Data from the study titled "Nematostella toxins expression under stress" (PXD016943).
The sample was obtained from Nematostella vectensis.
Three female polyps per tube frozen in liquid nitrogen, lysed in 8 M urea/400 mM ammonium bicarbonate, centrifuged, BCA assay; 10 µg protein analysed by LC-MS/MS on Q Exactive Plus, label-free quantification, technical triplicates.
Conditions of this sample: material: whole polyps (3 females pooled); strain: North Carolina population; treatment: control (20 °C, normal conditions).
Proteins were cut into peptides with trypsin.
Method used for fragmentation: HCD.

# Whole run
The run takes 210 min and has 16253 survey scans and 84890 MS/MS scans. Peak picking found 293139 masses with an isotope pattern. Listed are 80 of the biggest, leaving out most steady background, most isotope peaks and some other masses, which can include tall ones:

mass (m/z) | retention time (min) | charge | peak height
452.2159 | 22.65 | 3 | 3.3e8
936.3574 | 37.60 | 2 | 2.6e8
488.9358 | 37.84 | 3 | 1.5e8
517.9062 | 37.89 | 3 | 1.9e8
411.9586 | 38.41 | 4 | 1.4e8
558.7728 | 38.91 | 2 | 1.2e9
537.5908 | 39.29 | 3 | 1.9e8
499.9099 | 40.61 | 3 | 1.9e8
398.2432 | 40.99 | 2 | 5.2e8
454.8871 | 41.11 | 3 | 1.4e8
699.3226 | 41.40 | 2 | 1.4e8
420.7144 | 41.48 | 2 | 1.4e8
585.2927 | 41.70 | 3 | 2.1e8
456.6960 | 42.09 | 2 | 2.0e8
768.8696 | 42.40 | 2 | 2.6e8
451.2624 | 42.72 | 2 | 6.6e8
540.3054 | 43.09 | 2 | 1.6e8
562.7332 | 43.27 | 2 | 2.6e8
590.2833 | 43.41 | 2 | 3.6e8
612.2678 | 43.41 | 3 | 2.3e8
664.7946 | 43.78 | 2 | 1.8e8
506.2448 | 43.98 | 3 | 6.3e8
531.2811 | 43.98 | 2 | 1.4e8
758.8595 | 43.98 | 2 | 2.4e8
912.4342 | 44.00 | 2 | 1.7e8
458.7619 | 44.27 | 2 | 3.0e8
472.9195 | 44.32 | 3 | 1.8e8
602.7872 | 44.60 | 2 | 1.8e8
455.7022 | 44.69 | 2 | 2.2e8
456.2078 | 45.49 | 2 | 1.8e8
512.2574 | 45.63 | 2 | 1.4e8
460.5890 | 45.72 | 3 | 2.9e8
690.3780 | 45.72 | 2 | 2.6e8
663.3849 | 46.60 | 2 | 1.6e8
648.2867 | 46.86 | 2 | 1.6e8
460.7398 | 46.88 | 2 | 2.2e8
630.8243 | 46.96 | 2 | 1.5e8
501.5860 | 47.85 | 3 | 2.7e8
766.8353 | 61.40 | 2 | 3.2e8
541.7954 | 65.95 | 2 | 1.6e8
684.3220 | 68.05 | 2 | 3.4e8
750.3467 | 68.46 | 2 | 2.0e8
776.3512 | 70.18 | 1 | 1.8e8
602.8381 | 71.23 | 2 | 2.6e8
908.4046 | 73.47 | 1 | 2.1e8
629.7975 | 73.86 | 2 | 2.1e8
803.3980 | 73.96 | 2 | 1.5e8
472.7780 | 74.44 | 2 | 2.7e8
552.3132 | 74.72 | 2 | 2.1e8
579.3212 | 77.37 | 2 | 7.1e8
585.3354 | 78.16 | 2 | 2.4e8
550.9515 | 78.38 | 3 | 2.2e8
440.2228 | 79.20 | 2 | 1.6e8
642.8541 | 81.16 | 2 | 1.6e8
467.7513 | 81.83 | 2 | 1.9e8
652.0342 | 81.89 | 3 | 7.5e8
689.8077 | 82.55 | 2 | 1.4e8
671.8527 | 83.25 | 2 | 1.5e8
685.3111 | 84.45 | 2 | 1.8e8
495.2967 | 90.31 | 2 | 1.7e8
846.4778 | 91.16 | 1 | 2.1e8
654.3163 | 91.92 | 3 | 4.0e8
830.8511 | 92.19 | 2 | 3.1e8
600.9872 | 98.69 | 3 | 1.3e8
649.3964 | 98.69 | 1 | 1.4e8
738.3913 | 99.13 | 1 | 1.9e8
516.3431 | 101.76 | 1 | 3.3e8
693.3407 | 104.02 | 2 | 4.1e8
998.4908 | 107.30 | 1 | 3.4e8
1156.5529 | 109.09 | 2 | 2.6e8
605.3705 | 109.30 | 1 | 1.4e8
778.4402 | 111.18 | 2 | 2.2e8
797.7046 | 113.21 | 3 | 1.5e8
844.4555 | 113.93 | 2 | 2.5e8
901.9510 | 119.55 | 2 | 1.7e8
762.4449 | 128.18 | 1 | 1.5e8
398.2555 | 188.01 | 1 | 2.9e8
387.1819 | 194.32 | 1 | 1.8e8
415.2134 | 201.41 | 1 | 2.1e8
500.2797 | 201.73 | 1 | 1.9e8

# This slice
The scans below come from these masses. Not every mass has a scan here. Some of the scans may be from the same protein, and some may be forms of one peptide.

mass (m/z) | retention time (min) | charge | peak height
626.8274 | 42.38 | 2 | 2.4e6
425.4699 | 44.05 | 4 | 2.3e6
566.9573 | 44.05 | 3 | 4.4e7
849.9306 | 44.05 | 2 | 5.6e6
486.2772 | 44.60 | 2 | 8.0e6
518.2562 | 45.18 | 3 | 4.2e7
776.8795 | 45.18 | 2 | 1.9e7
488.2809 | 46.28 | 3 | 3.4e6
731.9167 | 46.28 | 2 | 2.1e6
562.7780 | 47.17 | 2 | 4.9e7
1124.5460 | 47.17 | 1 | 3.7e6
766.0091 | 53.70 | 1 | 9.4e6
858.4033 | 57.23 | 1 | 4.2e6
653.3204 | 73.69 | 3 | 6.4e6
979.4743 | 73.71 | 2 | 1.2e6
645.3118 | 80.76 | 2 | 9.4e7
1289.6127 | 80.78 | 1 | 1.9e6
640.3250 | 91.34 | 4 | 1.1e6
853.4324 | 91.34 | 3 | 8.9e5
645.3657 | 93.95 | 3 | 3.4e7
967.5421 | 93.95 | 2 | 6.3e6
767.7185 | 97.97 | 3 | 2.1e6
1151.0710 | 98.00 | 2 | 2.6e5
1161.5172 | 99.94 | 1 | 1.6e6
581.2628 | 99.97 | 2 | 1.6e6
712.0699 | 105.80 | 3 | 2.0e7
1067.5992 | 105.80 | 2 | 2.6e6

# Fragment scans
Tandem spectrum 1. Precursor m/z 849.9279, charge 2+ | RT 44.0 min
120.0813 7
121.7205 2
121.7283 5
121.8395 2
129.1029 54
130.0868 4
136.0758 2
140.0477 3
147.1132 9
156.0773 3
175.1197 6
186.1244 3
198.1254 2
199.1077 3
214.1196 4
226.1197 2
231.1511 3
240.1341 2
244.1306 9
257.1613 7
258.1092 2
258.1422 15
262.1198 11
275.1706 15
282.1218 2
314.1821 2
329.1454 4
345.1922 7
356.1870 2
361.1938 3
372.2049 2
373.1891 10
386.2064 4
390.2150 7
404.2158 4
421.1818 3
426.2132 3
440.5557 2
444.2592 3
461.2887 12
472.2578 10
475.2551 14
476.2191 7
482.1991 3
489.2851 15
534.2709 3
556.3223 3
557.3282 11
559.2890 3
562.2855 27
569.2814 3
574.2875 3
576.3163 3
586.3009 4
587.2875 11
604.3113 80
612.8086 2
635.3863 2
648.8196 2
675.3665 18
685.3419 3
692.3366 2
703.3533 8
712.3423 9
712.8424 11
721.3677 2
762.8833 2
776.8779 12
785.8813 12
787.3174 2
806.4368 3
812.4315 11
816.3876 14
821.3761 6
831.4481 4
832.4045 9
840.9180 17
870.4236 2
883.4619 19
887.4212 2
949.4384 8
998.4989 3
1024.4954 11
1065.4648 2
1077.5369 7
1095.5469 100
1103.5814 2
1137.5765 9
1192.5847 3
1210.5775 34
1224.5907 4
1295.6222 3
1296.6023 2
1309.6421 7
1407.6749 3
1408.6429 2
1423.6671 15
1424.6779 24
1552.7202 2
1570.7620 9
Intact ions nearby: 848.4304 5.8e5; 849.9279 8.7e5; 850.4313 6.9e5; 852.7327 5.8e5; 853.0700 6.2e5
Possible peptides:
- KFNVDPDAHLSAEQK, 90%
From: Failed axon connections homolog (NEMVEDRAFT_v1g98829, A7RZI7)
Peak assignments:
120.0813  Imm-F
129.1029  y1-H2O
130.0868  y1-NH3
147.1132  y1
186.1244  int. NV-CO
214.1196  int. NV
257.1613  y2-H2O
258.1092  int. EQ
258.1422  y2-NH3
262.1198  int. FN
275.1706  y2
329.1454  int. NVD
372.2049  b3-H2O
373.1891  b3-NH3
386.2064  y3-H2O
390.2150  b3
404.2158  y3
421.1818  int. PDAH
461.2887  a4
472.2578  b4-NH3
475.2551  y4
476.2191  int. FNVD
489.2851  b4
534.2709  int. PDAHL
562.2855  y5
569.2814  b10++
576.3163  a5
586.3009  b5-H2O
587.2875  b5-NH3
604.3113  b5
612.8086  b11++
675.3665  y6
712.3423  y13++
712.8424  b13++
776.8779  b14++
785.8813  y14++
812.4315  y7
816.3876  b7
840.9180  precursor-H2O++
883.4619  y8
887.4212  b8
998.4989  y9
1024.4954  b9
1077.5369  y10-H2O
1095.5469  y10
1137.5765  b10
1210.5775  y11
1224.5907  b11
1295.6222  b12
1309.6421  y12
1407.6749  b13-NH3
1423.6671  y13
1424.6779  b13
1552.7202  b14
1570.7620  y14

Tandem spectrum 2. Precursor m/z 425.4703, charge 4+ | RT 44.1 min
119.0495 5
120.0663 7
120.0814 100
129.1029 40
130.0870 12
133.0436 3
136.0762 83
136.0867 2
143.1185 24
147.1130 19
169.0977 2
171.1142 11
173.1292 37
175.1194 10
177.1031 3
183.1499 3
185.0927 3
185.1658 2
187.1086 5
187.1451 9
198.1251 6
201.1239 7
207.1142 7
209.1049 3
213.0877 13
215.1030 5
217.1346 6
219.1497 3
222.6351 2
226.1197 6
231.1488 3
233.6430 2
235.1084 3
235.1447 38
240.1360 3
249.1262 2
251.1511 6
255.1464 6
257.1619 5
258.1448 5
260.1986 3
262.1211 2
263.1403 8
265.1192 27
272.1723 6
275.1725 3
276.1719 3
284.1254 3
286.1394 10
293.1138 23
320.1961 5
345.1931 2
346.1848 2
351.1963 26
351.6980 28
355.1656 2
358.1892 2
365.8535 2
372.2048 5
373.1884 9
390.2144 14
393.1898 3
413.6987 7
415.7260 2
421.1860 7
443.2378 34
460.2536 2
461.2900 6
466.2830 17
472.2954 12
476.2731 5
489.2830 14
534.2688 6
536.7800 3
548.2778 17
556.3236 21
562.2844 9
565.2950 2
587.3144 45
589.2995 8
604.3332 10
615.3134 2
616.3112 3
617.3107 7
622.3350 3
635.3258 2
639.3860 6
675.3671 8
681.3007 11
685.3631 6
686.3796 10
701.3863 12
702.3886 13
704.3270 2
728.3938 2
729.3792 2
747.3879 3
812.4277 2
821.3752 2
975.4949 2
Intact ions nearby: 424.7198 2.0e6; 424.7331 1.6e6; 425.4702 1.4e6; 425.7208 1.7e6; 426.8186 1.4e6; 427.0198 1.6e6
Same neutral mass as scan 1, in a different charge state and at about the same time. Recurring here: that scan's b3, b4, y1, y2, y5, y6 and y7.
Possible peptides:
- KFNVDPDAHLSAEQK, 99%
From: Failed axon connections homolog (NEMVEDRAFT_v1g98829, A7RZI7)
Peak assignments:
120.0814  Imm-F
129.1029  y1-H2O
130.0870  y1-NH3
147.1130  y1
257.1619  y2-H2O
258.1448  y2-NH3
275.1725  y2
276.1719  b2
284.1254  int. PDA
365.8535  y10+++
372.2048  b3-H2O
373.1884  b3-NH3
390.2144  b3
421.1860  int. PDAH
461.2900  a4
489.2830  b4
534.2688  int. PDAHL
548.2778  y10++
562.2844  y5
675.3671  y6
704.3270  b13-NH3++
812.4277  y7
Probable second peptide in the scan: YELPNGR, 2+, precursor 424.72. Ions: y1 175.1194, b2 293.1138, y3 346.1848, y4 443.2378, y5 556.3236, y6 685.3631

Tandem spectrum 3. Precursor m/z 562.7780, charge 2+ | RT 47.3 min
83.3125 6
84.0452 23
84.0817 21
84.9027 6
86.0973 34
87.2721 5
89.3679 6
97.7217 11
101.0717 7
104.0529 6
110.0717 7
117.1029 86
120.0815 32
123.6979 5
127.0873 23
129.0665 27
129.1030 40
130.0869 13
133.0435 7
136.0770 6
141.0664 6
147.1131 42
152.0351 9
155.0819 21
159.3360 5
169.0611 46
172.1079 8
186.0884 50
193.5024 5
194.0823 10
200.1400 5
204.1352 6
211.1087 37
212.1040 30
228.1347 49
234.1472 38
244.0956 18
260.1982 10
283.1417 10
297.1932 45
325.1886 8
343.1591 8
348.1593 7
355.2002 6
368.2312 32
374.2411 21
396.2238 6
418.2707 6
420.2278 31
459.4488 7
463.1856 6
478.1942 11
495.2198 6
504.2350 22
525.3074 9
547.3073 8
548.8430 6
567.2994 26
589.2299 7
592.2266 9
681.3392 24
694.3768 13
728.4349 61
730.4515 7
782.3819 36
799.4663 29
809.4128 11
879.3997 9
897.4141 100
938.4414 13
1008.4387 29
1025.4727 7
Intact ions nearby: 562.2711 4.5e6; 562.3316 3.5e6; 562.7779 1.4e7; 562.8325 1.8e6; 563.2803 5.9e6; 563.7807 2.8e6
Possible peptides:
- VQDTNFC[+57.0215]IK, 99%
From: Failed axon connections homolog (NEMVEDRAFT_v1g98829, A7RZI7)
Peak assignments:
84.0452  Imm-Q-NH3
84.0817  Imm-K-NH3
86.0973  Imm-L/I
101.0717  Imm-Q
120.0815  Imm-F
129.1030  y1-H2O
130.0869  y1-NH3
133.0435  Imm-C(cam)
147.1131  y1
200.1400  a2
211.1087  b2-NH3
228.1347  b2
260.1982  y2
343.1591  b3
420.2278  y3
478.1942  int. DTNF
504.2350  y8-H2O++
567.2994  y4
681.3392  y5
782.3819  y6
879.3997  y7-H2O
897.4141  y7
1008.4387  y8-NH3
1025.4727  y8
Probable second peptide in the scan: GPGLAPTGVVAGK, 2+, precursor 562.33. Ions: b2 155.0819, y2 204.1352, b3 212.1040, b4 325.1886, y4 374.2411, b5 396.2238, y8 728.4349, y9 799.4663

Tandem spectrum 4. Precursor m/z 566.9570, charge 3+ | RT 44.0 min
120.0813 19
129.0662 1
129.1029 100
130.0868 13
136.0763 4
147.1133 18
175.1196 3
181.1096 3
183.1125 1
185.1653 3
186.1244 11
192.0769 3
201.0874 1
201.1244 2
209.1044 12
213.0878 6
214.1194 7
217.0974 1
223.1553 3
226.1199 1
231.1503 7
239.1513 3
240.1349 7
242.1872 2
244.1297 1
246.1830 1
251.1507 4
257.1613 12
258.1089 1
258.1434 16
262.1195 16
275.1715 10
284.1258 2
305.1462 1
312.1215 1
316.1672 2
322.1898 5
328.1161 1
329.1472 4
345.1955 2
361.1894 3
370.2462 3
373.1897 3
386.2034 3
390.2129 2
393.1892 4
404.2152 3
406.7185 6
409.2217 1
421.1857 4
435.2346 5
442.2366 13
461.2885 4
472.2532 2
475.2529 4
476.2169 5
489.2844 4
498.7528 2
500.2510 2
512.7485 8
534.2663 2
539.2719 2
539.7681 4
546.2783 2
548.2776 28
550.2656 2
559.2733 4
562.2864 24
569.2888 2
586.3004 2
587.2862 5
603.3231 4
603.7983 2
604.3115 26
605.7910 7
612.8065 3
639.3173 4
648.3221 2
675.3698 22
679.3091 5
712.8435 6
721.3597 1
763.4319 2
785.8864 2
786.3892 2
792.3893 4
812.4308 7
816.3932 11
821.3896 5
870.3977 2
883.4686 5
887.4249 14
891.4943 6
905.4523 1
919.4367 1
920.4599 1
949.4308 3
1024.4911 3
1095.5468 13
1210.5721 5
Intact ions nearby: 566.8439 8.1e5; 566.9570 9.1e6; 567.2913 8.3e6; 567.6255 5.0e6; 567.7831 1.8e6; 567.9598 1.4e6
The same neutral mass as scan 2, at another charge and at about the same time. Shared peaks include scan 2's b3, b4, y1, y2, y5, y6, y7 and y10++.
Possible peptides:
- KFNVDPDAHLSAEQK, 99%
From: Failed axon connections homolog (NEMVEDRAFT_v1g98829, A7RZI7)
Peak assignments:
120.0813  Imm-F
129.1029  y1-H2O
130.0868  y1-NH3
147.1133  y1
181.1096  int. AH-CO
183.1125  int. LS-H2O
186.1244  int. NV-CO
201.0874  int. AE
201.1244  int. LS
209.1044  int. AH
213.0878  int. DP
214.1194  int. NV
223.1553  int. HL-CO
251.1507  int. HL
257.1613  y2-H2O
258.1089  int. EQ
258.1434  y2-NH3
262.1195  int. FN
275.1715  y2
284.1258  int. PDA
322.1898  int. AHL
328.1161  int. DPD
329.1472  int. NVD
361.1894  int. FNV
373.1897  b3-NH3
386.2034  y3-H2O
390.2129  b3
404.2152  y3
406.7185  y7++
409.2217  int. AHLS
421.1857  int. PDAH
442.2366  y8++
461.2885  a4
472.2532  b4-NH3
475.2529  y4
476.2169  int. FNVD
489.2844  b4
512.7485  b9++
534.2663  int. PDAHL
539.2719  y10-H2O++
539.7681  y10-NH3++
548.2776  y10++
562.2864  y5
569.2888  b10++
586.3004  b5-H2O
587.2862  b5-NH3
603.7983  b11-H2O++
604.3115  b5
605.7910  y11++
612.8065  b11++
639.3173  b12-H2O++
648.3221  b12++
675.3698  y6
712.8435  b13++
785.8864  y14++
786.3892  y14++ isotope
812.4308  y7
816.3932  b7
870.3977  b8-NH3
883.4686  y8
887.4249  b8
1024.4911  b9
1095.5468  y10
1210.5721  y11

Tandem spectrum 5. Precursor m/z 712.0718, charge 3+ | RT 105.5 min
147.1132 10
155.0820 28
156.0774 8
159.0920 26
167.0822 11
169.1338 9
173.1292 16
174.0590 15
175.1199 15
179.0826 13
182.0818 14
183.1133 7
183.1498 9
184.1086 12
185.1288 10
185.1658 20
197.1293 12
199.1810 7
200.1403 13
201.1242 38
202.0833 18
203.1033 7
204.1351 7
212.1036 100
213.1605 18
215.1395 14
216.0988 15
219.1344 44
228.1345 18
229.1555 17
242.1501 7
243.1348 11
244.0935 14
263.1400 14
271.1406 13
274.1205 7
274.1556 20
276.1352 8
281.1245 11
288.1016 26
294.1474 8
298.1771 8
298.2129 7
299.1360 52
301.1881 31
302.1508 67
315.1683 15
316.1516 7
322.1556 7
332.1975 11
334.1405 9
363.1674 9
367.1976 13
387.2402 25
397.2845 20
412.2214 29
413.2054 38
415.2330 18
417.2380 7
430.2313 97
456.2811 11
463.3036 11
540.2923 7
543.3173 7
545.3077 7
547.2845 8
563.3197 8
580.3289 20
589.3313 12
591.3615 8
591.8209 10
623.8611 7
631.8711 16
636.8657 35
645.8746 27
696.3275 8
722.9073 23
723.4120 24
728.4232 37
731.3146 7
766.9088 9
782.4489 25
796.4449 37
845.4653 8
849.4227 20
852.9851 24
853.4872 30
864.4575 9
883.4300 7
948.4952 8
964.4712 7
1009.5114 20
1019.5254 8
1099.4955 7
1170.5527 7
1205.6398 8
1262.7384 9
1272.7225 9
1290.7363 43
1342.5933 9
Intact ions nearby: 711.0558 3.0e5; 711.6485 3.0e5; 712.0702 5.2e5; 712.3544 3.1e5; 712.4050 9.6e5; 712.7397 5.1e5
Possible peptides:
- VILHQHPPGPTIPGFLPNSL, 99%
From: Failed axon connections homolog (NEMVEDRAFT_v1g98829, A7RZI7)
Peak assignments:
185.1658  a2
201.1242  y2-H2O
213.1605  b2
219.1344  y2
281.1245  int. PNS-H2O
299.1360  int. PNS
302.1508  int. PGF
315.1683  y3-H2O
316.1516  y3-NH3
412.2214  y4-H2O
413.2054  y4-NH3
415.2330  int. IPGF
430.2313  y4
463.3036  b4
543.3173  y5
563.3197  int. PPGPTI
580.3289  b11-H2O++
589.3313  b11++
591.3615  b5
636.8657  b12-H2O++
645.8746  b12++
722.9073  b14++
723.4120  b14++ isotope
728.4232  b6
796.4449  b15++
852.9851  b16++
853.4872  b16++ isotope
1262.7384  a12
1272.7225  b12-H2O
1290.7363  b12

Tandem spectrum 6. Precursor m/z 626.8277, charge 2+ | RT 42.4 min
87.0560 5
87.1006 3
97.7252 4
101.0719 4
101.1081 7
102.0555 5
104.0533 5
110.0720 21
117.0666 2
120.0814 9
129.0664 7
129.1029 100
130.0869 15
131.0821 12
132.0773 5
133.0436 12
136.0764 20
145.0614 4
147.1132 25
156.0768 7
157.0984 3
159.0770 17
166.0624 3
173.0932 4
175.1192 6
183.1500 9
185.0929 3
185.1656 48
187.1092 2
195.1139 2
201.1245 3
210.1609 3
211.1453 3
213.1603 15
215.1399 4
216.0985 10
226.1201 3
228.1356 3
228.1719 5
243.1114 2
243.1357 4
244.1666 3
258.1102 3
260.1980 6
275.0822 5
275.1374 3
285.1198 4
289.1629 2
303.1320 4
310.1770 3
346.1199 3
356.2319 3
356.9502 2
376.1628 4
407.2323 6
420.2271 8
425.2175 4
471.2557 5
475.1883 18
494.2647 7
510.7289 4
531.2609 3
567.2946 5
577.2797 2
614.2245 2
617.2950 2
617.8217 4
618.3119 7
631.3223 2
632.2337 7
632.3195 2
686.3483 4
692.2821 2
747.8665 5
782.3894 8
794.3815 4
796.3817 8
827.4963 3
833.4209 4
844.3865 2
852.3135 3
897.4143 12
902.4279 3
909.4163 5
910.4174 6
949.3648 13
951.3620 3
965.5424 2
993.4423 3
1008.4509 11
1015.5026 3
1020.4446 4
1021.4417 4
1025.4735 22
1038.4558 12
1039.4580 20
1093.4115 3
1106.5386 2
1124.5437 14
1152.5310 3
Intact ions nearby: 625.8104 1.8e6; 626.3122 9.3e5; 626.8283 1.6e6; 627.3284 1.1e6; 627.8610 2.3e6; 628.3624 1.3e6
Relative to scan 3, the neutral mass is about 128.10 Da heavier. Recurring here: scan 3's y1, y2, y3, y4, y6, y7 and y8. Moved by the same mass: scan 3's b2 to 356.2319 (b3 here), b3 to 471.2557 (b4 here).
Possible peptides:
- KVQDTNFC[+57.0215]IK, 99%
From: Failed axon connections homolog (NEMVEDRAFT_v1g98829, A7RZI7)
Peak assignments:
87.0560  Imm-N
101.0719  Imm-Q
101.1081  a1
120.0814  Imm-F
129.1029  y1-H2O
130.0869  y1-NH3
133.0436  Imm-C(cam)
147.1132  y1
210.1609  b2-H2O
211.1453  b2-NH3
228.1719  b2
260.1980  y2
356.2319  b3
420.2271  y3
471.2557  b4
567.2946  y4
617.8217  precursor-H2O++
618.3119  precursor-NH3++
686.3483  b6
782.3894  y6
833.4209  b7
897.4143  y7
993.4423  b8
1008.4509  y8-NH3
1025.4735  y8
1106.5386  b9
1124.5437  y9

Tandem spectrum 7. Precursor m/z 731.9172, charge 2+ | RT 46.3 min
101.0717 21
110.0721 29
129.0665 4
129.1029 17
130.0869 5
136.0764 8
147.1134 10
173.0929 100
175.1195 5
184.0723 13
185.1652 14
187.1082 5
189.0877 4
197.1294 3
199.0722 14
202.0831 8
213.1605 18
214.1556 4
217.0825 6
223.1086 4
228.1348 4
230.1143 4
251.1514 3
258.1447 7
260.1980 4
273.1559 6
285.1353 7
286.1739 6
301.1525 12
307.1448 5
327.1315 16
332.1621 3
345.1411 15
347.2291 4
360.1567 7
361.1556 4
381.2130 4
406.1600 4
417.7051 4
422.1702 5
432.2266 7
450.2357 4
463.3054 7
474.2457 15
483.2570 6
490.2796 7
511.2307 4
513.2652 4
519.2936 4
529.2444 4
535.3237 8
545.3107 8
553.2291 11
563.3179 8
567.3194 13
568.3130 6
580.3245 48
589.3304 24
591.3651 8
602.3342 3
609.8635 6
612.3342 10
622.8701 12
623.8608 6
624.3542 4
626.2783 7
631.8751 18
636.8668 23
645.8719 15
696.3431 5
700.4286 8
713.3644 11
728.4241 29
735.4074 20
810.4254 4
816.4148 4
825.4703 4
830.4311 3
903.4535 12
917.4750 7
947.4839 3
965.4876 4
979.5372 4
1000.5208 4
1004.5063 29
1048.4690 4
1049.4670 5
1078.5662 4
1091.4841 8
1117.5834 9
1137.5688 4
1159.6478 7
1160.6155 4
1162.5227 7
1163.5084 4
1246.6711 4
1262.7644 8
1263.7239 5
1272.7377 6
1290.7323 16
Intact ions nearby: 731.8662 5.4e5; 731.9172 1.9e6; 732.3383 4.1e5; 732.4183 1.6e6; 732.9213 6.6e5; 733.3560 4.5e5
Against scan 5, the neutral mass is about 671.37 Da lighter. Recurring here: that scan's b2, b4, b5, b6, b11++, b12 and b12++.
Possible peptides:
- VILHQHPPGPTIPG, 99%
From: Failed axon connections homolog (NEMVEDRAFT_v1g98829, A7RZI7)
Peak assignments:
101.0717  Imm-Q
110.0721  Imm-H
173.0929  y2
185.1652  a2
213.1605  b2
251.1514  int. LH
286.1739  y3
450.2357  int. PPGPT
463.3054  b4
490.2796  b9++
563.3179  int. PPGPTI
580.3245  b11-H2O++
589.3304  b11++
591.3651  b5
636.8668  b12-H2O++
645.8719  b12++
700.4286  a6
728.4241  b6
735.4074  y8
825.4703  b7
1000.5208  y10
1159.6478  b11-H2O
1160.6155  b11-NH3
1272.7377  b12-H2O
1290.7323  b12

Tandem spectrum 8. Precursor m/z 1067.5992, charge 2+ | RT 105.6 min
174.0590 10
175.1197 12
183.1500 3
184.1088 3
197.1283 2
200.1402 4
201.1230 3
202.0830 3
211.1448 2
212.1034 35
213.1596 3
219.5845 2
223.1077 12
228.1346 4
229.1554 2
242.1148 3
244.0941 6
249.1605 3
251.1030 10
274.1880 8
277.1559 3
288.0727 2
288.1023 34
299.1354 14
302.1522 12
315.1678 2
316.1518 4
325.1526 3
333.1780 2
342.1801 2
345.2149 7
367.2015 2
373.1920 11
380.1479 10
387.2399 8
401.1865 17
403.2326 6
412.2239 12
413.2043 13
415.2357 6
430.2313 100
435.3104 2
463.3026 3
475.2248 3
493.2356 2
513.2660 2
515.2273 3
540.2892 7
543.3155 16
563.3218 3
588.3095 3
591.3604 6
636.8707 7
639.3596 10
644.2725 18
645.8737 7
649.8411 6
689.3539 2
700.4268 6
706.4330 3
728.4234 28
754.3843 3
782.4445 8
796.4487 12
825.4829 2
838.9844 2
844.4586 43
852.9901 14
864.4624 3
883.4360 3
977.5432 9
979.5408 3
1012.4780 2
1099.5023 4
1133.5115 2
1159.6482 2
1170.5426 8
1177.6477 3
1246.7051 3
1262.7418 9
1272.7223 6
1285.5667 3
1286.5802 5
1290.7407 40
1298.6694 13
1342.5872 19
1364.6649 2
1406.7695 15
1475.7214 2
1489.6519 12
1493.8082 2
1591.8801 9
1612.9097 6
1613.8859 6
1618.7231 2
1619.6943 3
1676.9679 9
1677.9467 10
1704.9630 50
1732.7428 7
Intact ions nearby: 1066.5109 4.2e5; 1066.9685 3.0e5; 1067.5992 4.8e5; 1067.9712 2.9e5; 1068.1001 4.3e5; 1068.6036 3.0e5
Same neutral mass as scan 5, in a different charge state and at about the same time. Shared peaks include that scan's b5, b6, b12, b12++, b15++, b16++, y4 and y5.
Possible peptides:
- VILHQHPPGPTIPGFLPNSL, 99%
From: Failed axon connections homolog (NEMVEDRAFT_v1g98829, A7RZI7)
Peak assignments:
183.1500  int. IP-CO
184.1088  int. PN-CO
201.1230  y2-H2O
202.0830  int. NS
211.1448  int. IP
212.1034  int. PN
213.1596  b2
299.1354  int. PNS
302.1522  int. PGF
315.1678  y3-H2O
316.1518  y3-NH3
333.1780  y3
412.2239  y4-H2O
413.2043  y4-NH3
415.2357  int. IPGF
430.2313  y4
435.3104  a4
463.3026  b4
543.3155  y5
563.3218  int. PPGPTI
591.3604  b5
636.8707  b12-H2O++
645.8737  b12++
700.4268  a6
728.4234  b6
796.4487  b15++
825.4829  b7
844.4586  y8
852.9901  b16++
979.5408  b9
1159.6482  b11-H2O
1177.6477  b11
1262.7418  a12
1272.7223  b12-H2O
1290.7407  b12
1406.7695  y14
1591.8801  b15
1676.9679  a16
1704.9630  b16

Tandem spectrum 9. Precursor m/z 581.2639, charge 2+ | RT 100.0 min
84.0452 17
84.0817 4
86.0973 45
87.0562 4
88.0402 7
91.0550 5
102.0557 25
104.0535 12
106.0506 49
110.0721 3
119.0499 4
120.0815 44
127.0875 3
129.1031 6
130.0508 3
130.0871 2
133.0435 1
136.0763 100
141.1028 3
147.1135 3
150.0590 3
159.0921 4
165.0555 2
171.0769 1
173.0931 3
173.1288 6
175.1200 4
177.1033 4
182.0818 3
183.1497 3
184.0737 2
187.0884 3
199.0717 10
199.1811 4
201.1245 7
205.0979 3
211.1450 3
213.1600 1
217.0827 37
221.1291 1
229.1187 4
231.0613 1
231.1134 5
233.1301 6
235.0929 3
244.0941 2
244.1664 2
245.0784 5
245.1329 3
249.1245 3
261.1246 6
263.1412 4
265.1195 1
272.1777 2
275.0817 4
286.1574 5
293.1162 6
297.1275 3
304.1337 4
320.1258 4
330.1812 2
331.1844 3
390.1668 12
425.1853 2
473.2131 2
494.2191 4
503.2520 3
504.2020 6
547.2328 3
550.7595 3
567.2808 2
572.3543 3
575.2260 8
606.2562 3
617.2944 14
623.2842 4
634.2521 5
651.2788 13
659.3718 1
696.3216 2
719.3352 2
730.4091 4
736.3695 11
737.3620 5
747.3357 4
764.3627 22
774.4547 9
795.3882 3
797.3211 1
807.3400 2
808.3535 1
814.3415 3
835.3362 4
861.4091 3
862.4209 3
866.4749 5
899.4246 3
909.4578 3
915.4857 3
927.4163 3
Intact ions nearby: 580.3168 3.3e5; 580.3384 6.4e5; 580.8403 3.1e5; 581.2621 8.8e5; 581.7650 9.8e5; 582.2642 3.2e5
Possible peptides:
- IPYENFYES, 99%
From: Failed axon connections homolog (NEMVEDRAFT_v1g98829, A7RZI7)
Peak assignments:
84.0452  Imm-E-H2O
86.0973  Imm-L/I
87.0562  Imm-N
88.0402  y1-H2O
102.0557  Imm-E
106.0506  y1
120.0815  Imm-F
136.0763  Imm-Y
183.1497  a2
211.1450  b2
217.0827  y2-H2O
233.1301  int. PY-CO
235.0929  y2
244.0941  int. EN
261.1246  int. PY
265.1195  int. YE-CO
293.1162  int. YE
390.1668  int. PYE
425.1853  int. NFY
503.2520  b4
617.2944  b5
651.2788  int. PYENF
736.3695  a6
747.3357  b6-NH3
764.3627  b6
814.3415  int. PYENFY

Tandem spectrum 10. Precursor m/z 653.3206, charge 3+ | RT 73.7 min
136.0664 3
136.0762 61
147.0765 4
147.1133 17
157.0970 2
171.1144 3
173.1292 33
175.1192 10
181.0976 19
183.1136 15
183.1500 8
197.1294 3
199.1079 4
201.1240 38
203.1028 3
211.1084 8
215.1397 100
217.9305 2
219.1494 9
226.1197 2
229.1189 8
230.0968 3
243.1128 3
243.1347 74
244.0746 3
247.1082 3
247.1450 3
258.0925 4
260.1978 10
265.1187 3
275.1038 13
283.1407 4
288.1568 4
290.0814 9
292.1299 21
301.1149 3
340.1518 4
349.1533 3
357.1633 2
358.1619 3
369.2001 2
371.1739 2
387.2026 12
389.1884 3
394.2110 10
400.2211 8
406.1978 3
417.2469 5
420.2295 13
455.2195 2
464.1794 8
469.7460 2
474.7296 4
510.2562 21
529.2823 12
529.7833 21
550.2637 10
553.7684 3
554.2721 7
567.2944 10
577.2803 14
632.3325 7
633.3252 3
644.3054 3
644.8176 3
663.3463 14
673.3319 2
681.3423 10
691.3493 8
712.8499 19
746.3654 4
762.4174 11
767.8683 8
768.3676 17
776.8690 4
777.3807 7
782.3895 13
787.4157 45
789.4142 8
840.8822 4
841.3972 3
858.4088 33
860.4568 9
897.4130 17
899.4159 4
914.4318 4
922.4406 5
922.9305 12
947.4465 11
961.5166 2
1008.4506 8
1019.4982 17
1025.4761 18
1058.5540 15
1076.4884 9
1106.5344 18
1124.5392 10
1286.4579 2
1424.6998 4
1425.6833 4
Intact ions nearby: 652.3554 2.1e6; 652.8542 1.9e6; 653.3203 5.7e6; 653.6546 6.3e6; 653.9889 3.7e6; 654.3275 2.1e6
Against scan 6, this peptide measures about 705.30 Da heavier. Shared peaks include scan 6's y1, y2, y3, y4, y6, y7, y8 and y9.
Possible peptides:
- IEYQGDKVQDTNFC[+57.0215]IK, 99%
From: Failed axon connections homolog (NEMVEDRAFT_v1g98829, A7RZI7)
Peak assignments:
136.0762  Imm-Y
147.1133  y1
215.1397  a2
243.1347  b2
260.1978  y2
292.1299  int. YQ
301.1149  int. QGD
349.1533  int. YQG
400.2211  int. GDKV
406.1978  b3
420.2295  y3
464.1794  int. YQGD
553.7684  y9-H2O++
567.2944  y4
681.3423  y5
712.8499  y12++
767.8683  y13-H2O++
768.3676  y13-NH3++
776.8690  y13++
782.3895  y6
858.4088  y14++
897.4130  y7
922.9305  y15++
1008.4506  y8-NH3
1025.4761  y8
1106.5344  y9-H2O
1124.5392  y9
1424.6998  y12

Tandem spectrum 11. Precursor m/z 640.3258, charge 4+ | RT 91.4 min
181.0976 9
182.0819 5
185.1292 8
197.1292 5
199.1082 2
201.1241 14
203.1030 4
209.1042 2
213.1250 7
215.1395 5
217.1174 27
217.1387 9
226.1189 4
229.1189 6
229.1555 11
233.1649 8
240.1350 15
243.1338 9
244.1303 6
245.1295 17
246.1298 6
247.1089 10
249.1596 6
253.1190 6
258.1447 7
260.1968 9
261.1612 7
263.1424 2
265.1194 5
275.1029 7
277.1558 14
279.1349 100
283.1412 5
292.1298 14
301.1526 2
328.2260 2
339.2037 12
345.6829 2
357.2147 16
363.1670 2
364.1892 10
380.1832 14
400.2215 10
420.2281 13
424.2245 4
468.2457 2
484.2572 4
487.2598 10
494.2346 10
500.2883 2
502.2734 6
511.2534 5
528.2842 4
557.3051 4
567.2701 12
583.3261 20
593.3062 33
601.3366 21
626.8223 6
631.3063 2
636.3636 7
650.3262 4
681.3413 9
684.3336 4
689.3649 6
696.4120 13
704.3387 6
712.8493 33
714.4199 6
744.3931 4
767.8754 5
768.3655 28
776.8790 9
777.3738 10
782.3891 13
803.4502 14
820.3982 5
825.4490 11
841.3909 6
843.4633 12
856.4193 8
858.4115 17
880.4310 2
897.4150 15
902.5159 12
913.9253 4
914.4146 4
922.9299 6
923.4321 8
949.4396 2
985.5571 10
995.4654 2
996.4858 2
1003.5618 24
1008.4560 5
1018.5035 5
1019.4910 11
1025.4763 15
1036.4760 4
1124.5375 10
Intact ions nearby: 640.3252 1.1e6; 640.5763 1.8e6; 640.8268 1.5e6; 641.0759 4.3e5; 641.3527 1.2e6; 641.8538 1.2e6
Relative to scan 10, the neutral mass is about 600.33 Da heavier. The peaks in common include scan 10's y6, y7, y8, y9, y12++, y13++, y14++ and y15++. Moved by the same mass: that scan's b2 to 843.4633 (b7 here).
Possible peptides:
- EKVPFIEYQGDKVQDTNFC[+57.0215]IK, 99%
From: Failed axon connections homolog (NEMVEDRAFT_v1g98829, A7RZI7)
Peak assignments:
240.1350  b2-H2O
258.1447  b2
260.1968  y2
301.1526  int. GDK
339.2037  b3-H2O
357.2147  b3
363.1670  int. TNF
400.2215  int. GDKV
420.2281  y3
487.2598  int. PFIE
583.3261  b5-H2O
601.3366  b5
626.8223  y10++
681.3413  y5
684.3336  y11++
696.4120  b6-H2O
704.3387  y12-NH3++
712.8493  y12++
714.4199  b6
767.8754  y13-H2O++
768.3655  y13-NH3++
776.8790  y13++
777.3738  y13++ isotope
782.3891  y6
825.4490  b7-H2O
843.4633  b7
858.4115  y14++
880.4310  b15-NH3++
897.4150  y7
913.9253  y15-H2O++
914.4146  y15-NH3++
922.9299  y15++
923.4321  y15++ isotope
996.4858  b17++
1008.4560  y8-NH3
1025.4763  y8
1124.5375  y9

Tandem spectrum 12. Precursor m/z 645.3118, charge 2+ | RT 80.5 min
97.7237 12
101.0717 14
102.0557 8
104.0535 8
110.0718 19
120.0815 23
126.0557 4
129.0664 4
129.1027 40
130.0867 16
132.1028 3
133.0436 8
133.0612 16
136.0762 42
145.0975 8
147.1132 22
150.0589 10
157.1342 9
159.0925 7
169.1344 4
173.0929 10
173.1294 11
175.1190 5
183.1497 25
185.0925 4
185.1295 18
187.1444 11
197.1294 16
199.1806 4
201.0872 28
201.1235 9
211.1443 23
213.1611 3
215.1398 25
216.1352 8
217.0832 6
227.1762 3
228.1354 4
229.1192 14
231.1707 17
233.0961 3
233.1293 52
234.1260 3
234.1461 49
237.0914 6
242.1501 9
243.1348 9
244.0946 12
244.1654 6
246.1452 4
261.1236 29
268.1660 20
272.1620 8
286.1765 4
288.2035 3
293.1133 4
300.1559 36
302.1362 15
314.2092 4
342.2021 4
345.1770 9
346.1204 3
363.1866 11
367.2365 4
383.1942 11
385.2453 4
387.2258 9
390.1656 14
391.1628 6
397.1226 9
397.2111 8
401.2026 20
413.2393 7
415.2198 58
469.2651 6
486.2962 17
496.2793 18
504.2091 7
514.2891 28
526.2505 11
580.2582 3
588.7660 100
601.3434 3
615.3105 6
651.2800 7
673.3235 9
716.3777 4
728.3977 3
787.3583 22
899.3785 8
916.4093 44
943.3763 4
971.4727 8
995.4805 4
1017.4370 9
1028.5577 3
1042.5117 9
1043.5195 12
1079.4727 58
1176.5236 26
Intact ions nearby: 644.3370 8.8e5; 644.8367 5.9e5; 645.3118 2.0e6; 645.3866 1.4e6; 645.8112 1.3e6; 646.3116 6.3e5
Against scan 9, the neutral mass is about 128.10 Da heavier. Shared peaks include that scan's b2. Moved by the same mass: that scan's y1 to 234.1461 (y2 here), y2 to 363.1866 (y3 here).
Possible peptides:
- IPYENFYESK, 99%
From: Failed axon connections homolog (NEMVEDRAFT_v1g98829, A7RZI7)
Peak assignments:
102.0557  Imm-E
120.0815  Imm-F
129.1027  y1-H2O
130.0867  y1-NH3
136.0762  Imm-Y
147.1132  y1
183.1497  a2
211.1443  b2
216.1352  y2-H2O
234.1461  y2
345.1770  y3-H2O
363.1866  y3
390.1656  int. PYE
391.1628  int. ENF
504.2091  int. PYEN
526.2505  y4
580.2582  y9-NH3++
588.7660  y9++
651.2800  int. PYENF
673.3235  y5
787.3583  y6
899.3785  y7-NH3
916.4093  y7
1079.4727  y8
1176.5236  y9

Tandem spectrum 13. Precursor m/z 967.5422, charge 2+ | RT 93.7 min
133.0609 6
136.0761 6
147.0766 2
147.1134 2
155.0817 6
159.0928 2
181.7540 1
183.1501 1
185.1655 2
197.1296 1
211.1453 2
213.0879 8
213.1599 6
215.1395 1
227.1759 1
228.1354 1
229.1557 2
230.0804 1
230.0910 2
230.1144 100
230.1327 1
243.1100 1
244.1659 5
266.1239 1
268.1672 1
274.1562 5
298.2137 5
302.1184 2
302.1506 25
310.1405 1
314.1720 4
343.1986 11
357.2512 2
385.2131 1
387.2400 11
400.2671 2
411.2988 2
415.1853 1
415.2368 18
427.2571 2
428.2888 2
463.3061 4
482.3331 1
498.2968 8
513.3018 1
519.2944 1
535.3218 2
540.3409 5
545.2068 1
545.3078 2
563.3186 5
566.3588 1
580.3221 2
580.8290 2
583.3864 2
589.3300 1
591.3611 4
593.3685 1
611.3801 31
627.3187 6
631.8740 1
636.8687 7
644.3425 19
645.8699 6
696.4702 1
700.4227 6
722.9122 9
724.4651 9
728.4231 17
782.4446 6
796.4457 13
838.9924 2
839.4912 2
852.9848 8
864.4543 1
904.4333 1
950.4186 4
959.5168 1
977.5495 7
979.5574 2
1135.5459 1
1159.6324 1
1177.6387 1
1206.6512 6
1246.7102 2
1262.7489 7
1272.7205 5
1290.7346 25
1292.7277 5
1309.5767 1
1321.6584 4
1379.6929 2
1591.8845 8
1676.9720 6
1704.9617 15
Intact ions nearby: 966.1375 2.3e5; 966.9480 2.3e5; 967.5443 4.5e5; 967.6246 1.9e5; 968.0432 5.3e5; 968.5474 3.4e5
Compared with scan 8, this peptide measures about 200.11 Da lighter. Shared peaks include scan 8's b9, b11, b12, b12++, b15, b15++, b16 and b16++. Moved by the same mass: that scan's y3 to 133.0609 (y1 here), y4 to 230.1144 (y2 here), y5 to 343.1986 (y3 here), y8 to 644.3425 (y6 here), y14 to 1206.6512 (y12 here).
Possible peptides:
- VILHQHPPGPTIPGFLPN, 99%
From: Failed axon connections homolog (NEMVEDRAFT_v1g98829, A7RZI7)
Peak assignments:
133.0609  y1
155.0817  int. PG
183.1501  int. IP-CO
185.1655  a2
197.1296  int. TI-H2O
211.1453  int. IP
213.0879  y2-NH3
213.1599  b2
215.1395  int. TI
227.1759  int. IL
230.1144  y2
266.1239  int. HQ
268.1672  int. IPG
302.1506  int. PGF
343.1986  y3
415.2368  int. IPGF
463.3061  b4
563.3186  int. PPGPTI
580.3221  b11-H2O++
580.8290  b11-H2O++ isotope
589.3300  b11++
591.3611  b5
627.3187  y6-NH3
636.8687  b12-H2O++
644.3425  y6
645.8699  b12++
700.4227  a6
722.9122  b14++
728.4231  b6
796.4457  b15++
852.9848  b16++
979.5574  b9
1159.6324  b11-H2O
1177.6387  b11
1206.6512  y12
1262.7489  a12
1272.7205  b12-H2O
1290.7346  b12
1591.8845  b15
1676.9720  a16
1704.9617  b16

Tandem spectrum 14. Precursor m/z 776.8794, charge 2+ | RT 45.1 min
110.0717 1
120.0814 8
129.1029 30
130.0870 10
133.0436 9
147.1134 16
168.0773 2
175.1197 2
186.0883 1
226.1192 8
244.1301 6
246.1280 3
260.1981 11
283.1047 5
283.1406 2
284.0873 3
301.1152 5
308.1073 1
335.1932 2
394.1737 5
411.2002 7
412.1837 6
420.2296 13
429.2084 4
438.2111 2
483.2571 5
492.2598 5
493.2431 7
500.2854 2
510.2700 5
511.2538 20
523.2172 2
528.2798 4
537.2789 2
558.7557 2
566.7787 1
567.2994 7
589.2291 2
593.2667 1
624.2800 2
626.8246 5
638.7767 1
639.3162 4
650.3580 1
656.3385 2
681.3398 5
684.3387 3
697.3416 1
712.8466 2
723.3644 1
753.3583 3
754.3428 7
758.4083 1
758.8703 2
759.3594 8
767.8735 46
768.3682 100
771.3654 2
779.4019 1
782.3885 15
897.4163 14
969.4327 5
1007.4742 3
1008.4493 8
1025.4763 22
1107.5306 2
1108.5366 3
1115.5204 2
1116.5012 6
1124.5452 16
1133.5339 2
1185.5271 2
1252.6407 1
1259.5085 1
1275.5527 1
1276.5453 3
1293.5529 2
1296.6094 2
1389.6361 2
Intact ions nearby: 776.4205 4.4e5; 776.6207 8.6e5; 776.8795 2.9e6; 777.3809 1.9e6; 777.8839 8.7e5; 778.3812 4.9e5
Compared with scan 6, this peptide measures about 300.10 Da heavier. Shared peaks include scan 6's y1, y2, y3, y4, y6, y7, y8 and y9. Moved by the same mass: that scan's b2 to 528.2798 (b5 here), b3 to 656.3385 (b6 here), b4 to 771.3654 (b7 here), b7 to 1133.5339 (b10 here), b8 to 1293.5529 (b11 here).
Possible peptides:
- QGDKVQDTNFC[+57.0215]IK, 99%
From: Failed axon connections homolog (NEMVEDRAFT_v1g98829, A7RZI7)
Peak assignments:
120.0814  Imm-F
129.1029  y1-H2O
130.0870  y1-NH3
133.0436  Imm-C(cam)
147.1134  y1
168.0773  b2-H2O
186.0883  b2
244.1301  int. DK
260.1981  y2
283.1047  b3-H2O
284.0873  b3-NH3
301.1152  b3
308.1073  int. FC[+57.0215]
411.2002  b4-H2O
412.1837  b4-NH3
420.2296  y3
429.2084  b4
500.2854  a5
510.2700  b5-H2O
511.2538  b5-NH3
528.2798  b5
558.7557  b10-NH3++
567.2994  y4
626.8246  y10++
639.3162  b6-NH3
656.3385  b6
681.3398  y5
684.3387  y11++
712.8466  y12++
753.3583  b7-H2O
754.3428  b7-NH3
767.8735  precursor-H2O++
768.3682  precursor-NH3++
771.3654  b7
782.3885  y6
897.4163  y7
969.4327  b9-NH3
1007.4742  y8-H2O
1008.4493  y8-NH3
1025.4763  y8
1115.5204  b10-H2O
1116.5012  b10-NH3
1124.5452  y9
1133.5339  b10
1252.6407  y10
1275.5527  b11-H2O
1293.5529  b11

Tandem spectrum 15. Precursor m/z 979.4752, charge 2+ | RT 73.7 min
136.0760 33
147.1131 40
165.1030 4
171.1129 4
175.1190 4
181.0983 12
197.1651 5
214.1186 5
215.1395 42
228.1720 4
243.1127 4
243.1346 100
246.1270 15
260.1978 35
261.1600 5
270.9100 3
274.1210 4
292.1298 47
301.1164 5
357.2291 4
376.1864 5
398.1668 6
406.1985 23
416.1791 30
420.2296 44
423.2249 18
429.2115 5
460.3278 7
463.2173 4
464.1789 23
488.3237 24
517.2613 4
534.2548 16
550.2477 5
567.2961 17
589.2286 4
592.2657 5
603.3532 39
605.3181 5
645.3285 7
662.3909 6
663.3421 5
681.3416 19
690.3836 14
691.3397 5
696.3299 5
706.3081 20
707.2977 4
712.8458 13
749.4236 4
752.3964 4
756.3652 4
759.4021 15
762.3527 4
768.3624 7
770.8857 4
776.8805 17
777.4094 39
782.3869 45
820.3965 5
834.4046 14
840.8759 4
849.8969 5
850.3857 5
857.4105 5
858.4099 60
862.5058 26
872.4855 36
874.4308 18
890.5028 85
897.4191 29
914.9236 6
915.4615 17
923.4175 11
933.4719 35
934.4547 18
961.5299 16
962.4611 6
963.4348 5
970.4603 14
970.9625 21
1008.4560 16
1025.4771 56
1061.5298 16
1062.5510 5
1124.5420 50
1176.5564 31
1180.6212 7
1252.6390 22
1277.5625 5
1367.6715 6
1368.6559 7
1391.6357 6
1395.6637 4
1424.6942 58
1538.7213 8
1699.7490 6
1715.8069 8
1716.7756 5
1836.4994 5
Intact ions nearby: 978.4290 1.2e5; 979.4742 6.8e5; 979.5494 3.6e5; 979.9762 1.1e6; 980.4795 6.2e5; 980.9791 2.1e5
The same neutral mass as scan 10, at another charge and at about the same time. Recurring here: scan 10's y6, y7, y8, y9, y12, y12++, y13++ and y14++.
Possible peptides:
- IEYQGDKVQDTNFC[+57.0215]IK, 99%
From: Failed axon connections homolog (NEMVEDRAFT_v1g98829, A7RZI7)
Peak assignments:
136.0760  Imm-Y
147.1131  y1
215.1395  a2
228.1720  int. KV
243.1346  b2
246.1270  int. C[+57.0215]I-CO
260.1978  y2
274.1210  int. C[+57.0215]I
292.1298  int. YQ
301.1164  int. QGD
406.1985  b3
420.2296  y3
429.2115  int. QGDK
464.1789  int. YQGD
534.2548  b4
567.2961  y4
681.3416  y5
696.3299  b12++
706.3081  b6
712.8458  y12++
768.3624  y13-NH3++
776.8805  y13++
782.3869  y6
834.4046  b7
840.8759  b14-H2O++
849.8969  y14-NH3++
858.4099  y14++
897.4191  y7
915.4615  b8-H2O
933.4719  b8
970.4603  precursor-H2O++
970.9625  precursor-NH3++
1008.4560  y8-NH3
1025.4771  y8
1061.5298  b9
1124.5420  y9
1176.5564  b10
1252.6390  y10
1367.6715  y11
1391.6357  b12
1424.6942  y12
1538.7213  b13
1715.8069  y14

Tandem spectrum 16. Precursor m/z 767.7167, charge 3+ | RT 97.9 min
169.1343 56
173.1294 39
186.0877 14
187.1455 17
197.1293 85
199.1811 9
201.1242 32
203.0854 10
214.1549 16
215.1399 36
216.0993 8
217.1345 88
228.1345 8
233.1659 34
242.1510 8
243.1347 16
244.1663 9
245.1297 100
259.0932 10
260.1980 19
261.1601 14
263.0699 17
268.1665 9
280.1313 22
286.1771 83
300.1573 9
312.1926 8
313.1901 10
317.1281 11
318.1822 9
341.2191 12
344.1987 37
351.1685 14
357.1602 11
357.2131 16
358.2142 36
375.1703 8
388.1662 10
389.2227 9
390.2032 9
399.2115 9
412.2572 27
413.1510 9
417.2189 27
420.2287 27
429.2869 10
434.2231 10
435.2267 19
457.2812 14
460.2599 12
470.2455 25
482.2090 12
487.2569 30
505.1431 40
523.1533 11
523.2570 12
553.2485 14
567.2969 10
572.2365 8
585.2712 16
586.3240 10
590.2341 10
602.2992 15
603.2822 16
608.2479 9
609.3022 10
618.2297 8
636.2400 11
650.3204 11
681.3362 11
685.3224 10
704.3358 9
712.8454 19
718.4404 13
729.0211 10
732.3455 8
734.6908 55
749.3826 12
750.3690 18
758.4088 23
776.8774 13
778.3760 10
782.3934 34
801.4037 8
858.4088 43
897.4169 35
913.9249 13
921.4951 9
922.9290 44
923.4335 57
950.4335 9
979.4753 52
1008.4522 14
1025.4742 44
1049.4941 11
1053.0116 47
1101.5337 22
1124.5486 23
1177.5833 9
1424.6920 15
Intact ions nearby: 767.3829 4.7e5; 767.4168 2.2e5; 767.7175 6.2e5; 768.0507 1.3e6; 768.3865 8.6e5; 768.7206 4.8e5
Compared with scan 11, this peptide measures about 257.15 Da lighter. Shared peaks include scan 11's y6, y7, y8, y9, y12++, y13++, y14++ and y15++. Moved by the same mass: scan 11's b5 to 344.1987 (b3 here), b6 to 457.2812 (b4 here), b7 to 586.3240 (b5 here).
Possible peptides:
- VPFIEYQGDKVQDTNFC[+57.0215]IK, 99%
From: Failed axon connections homolog (NEMVEDRAFT_v1g98829, A7RZI7)
Peak assignments:
169.1343  a2
197.1293  b2
260.1980  y2
344.1987  b3
358.2142  int. PFI
390.2032  int. FIE
420.2287  y3
429.2869  a4
457.2812  b4
487.2569  int. PFIE
567.2969  y4
586.3240  b5
650.3204  int. PFIEY
681.3362  y5
704.3358  y12-NH3++
712.8454  y12++
734.6908  y18+++
749.3826  b6
776.8774  y13++
778.3760  int. PFIEYQ
782.3934  y6
858.4088  y14++
897.4169  y7
913.9249  y15-H2O++
922.9290  y15++
923.4335  y15++ isotope
979.4753  y16++
1008.4522  y8-NH3
1025.4742  y8
1049.4941  b9
1053.0116  y17++
1101.5337  y18++
1124.5486  y9
1177.5833  b10
1424.6920  y12

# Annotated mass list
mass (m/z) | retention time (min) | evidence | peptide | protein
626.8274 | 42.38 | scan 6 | KVQDTNFC[+57.0215]IK | Failed axon connections homolog (A7RZI7)
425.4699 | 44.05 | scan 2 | KFNVDPDAHLSAEQK | Failed axon connections homolog (A7RZI7)
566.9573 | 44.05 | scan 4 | KFNVDPDAHLSAEQK | Failed axon connections homolog (A7RZI7)
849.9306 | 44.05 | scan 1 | KFNVDPDAHLSAEQK | Failed axon connections homolog (A7RZI7)
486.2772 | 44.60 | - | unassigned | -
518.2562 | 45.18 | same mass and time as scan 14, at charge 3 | QGDKVQDTNFC[+57.0215]IK | Failed axon connections homolog (A7RZI7)
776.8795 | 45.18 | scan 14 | QGDKVQDTNFC[+57.0215]IK | Failed axon connections homolog (A7RZI7)
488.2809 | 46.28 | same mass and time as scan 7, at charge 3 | VILHQHPPGPTIPG | Failed axon connections homolog (A7RZI7)
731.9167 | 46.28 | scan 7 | VILHQHPPGPTIPG | Failed axon connections homolog (A7RZI7)
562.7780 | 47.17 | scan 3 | VQDTNFC[+57.0215]IK | Failed axon connections homolog (A7RZI7)
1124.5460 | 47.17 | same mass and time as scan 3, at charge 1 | VQDTNFC[+57.0215]IK | Failed axon connections homolog (A7RZI7)
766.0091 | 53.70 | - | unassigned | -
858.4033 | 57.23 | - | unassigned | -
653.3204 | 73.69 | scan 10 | IEYQGDKVQDTNFC[+57.0215]IK | Failed axon connections homolog (A7RZI7)
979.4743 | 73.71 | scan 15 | IEYQGDKVQDTNFC[+57.0215]IK | Failed axon connections homolog (A7RZI7)
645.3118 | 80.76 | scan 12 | IPYENFYESK | Failed axon connections homolog (A7RZI7)
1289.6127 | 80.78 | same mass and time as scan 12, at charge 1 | IPYENFYESK | Failed axon connections homolog (A7RZI7)
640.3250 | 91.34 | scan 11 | EKVPFIEYQGDKVQDTNFC[+57.0215]IK | Failed axon connections homolog (A7RZI7)
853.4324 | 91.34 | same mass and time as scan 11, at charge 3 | EKVPFIEYQGDKVQDTNFC[+57.0215]IK | Failed axon connections homolog (A7RZI7)
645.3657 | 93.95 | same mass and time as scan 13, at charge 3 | VILHQHPPGPTIPGFLPN | Failed axon connections homolog (A7RZI7)
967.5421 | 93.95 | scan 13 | VILHQHPPGPTIPGFLPN | Failed axon connections homolog (A7RZI7)
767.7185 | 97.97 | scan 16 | VPFIEYQGDKVQDTNFC[+57.0215]IK | Failed axon connections homolog (A7RZI7)
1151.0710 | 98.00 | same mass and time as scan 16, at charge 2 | VPFIEYQGDKVQDTNFC[+57.0215]IK | Failed axon connections homolog (A7RZI7)
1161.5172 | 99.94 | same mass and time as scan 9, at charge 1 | IPYENFYES | Failed axon connections homolog (A7RZI7)
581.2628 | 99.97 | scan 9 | IPYENFYES | Failed axon connections homolog (A7RZI7)
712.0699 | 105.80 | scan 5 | VILHQHPPGPTIPGFLPNSL | Failed axon connections homolog (A7RZI7)
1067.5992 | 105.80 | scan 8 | VILHQHPPGPTIPGFLPNSL | Failed axon connections homolog (A7RZI7)

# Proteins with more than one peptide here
- Scans 1, 2, 3, 4, 5, 6, 7, 8, 9, 10, 11, 12, 13, 14, 15 and 16: 12 peptides of Failed axon connections homolog (NEMVEDRAFT_v1g98829, A7RZI7). These scans cover residues 1-20, 31-40, 46-66 and 71-85 of its 230 residues.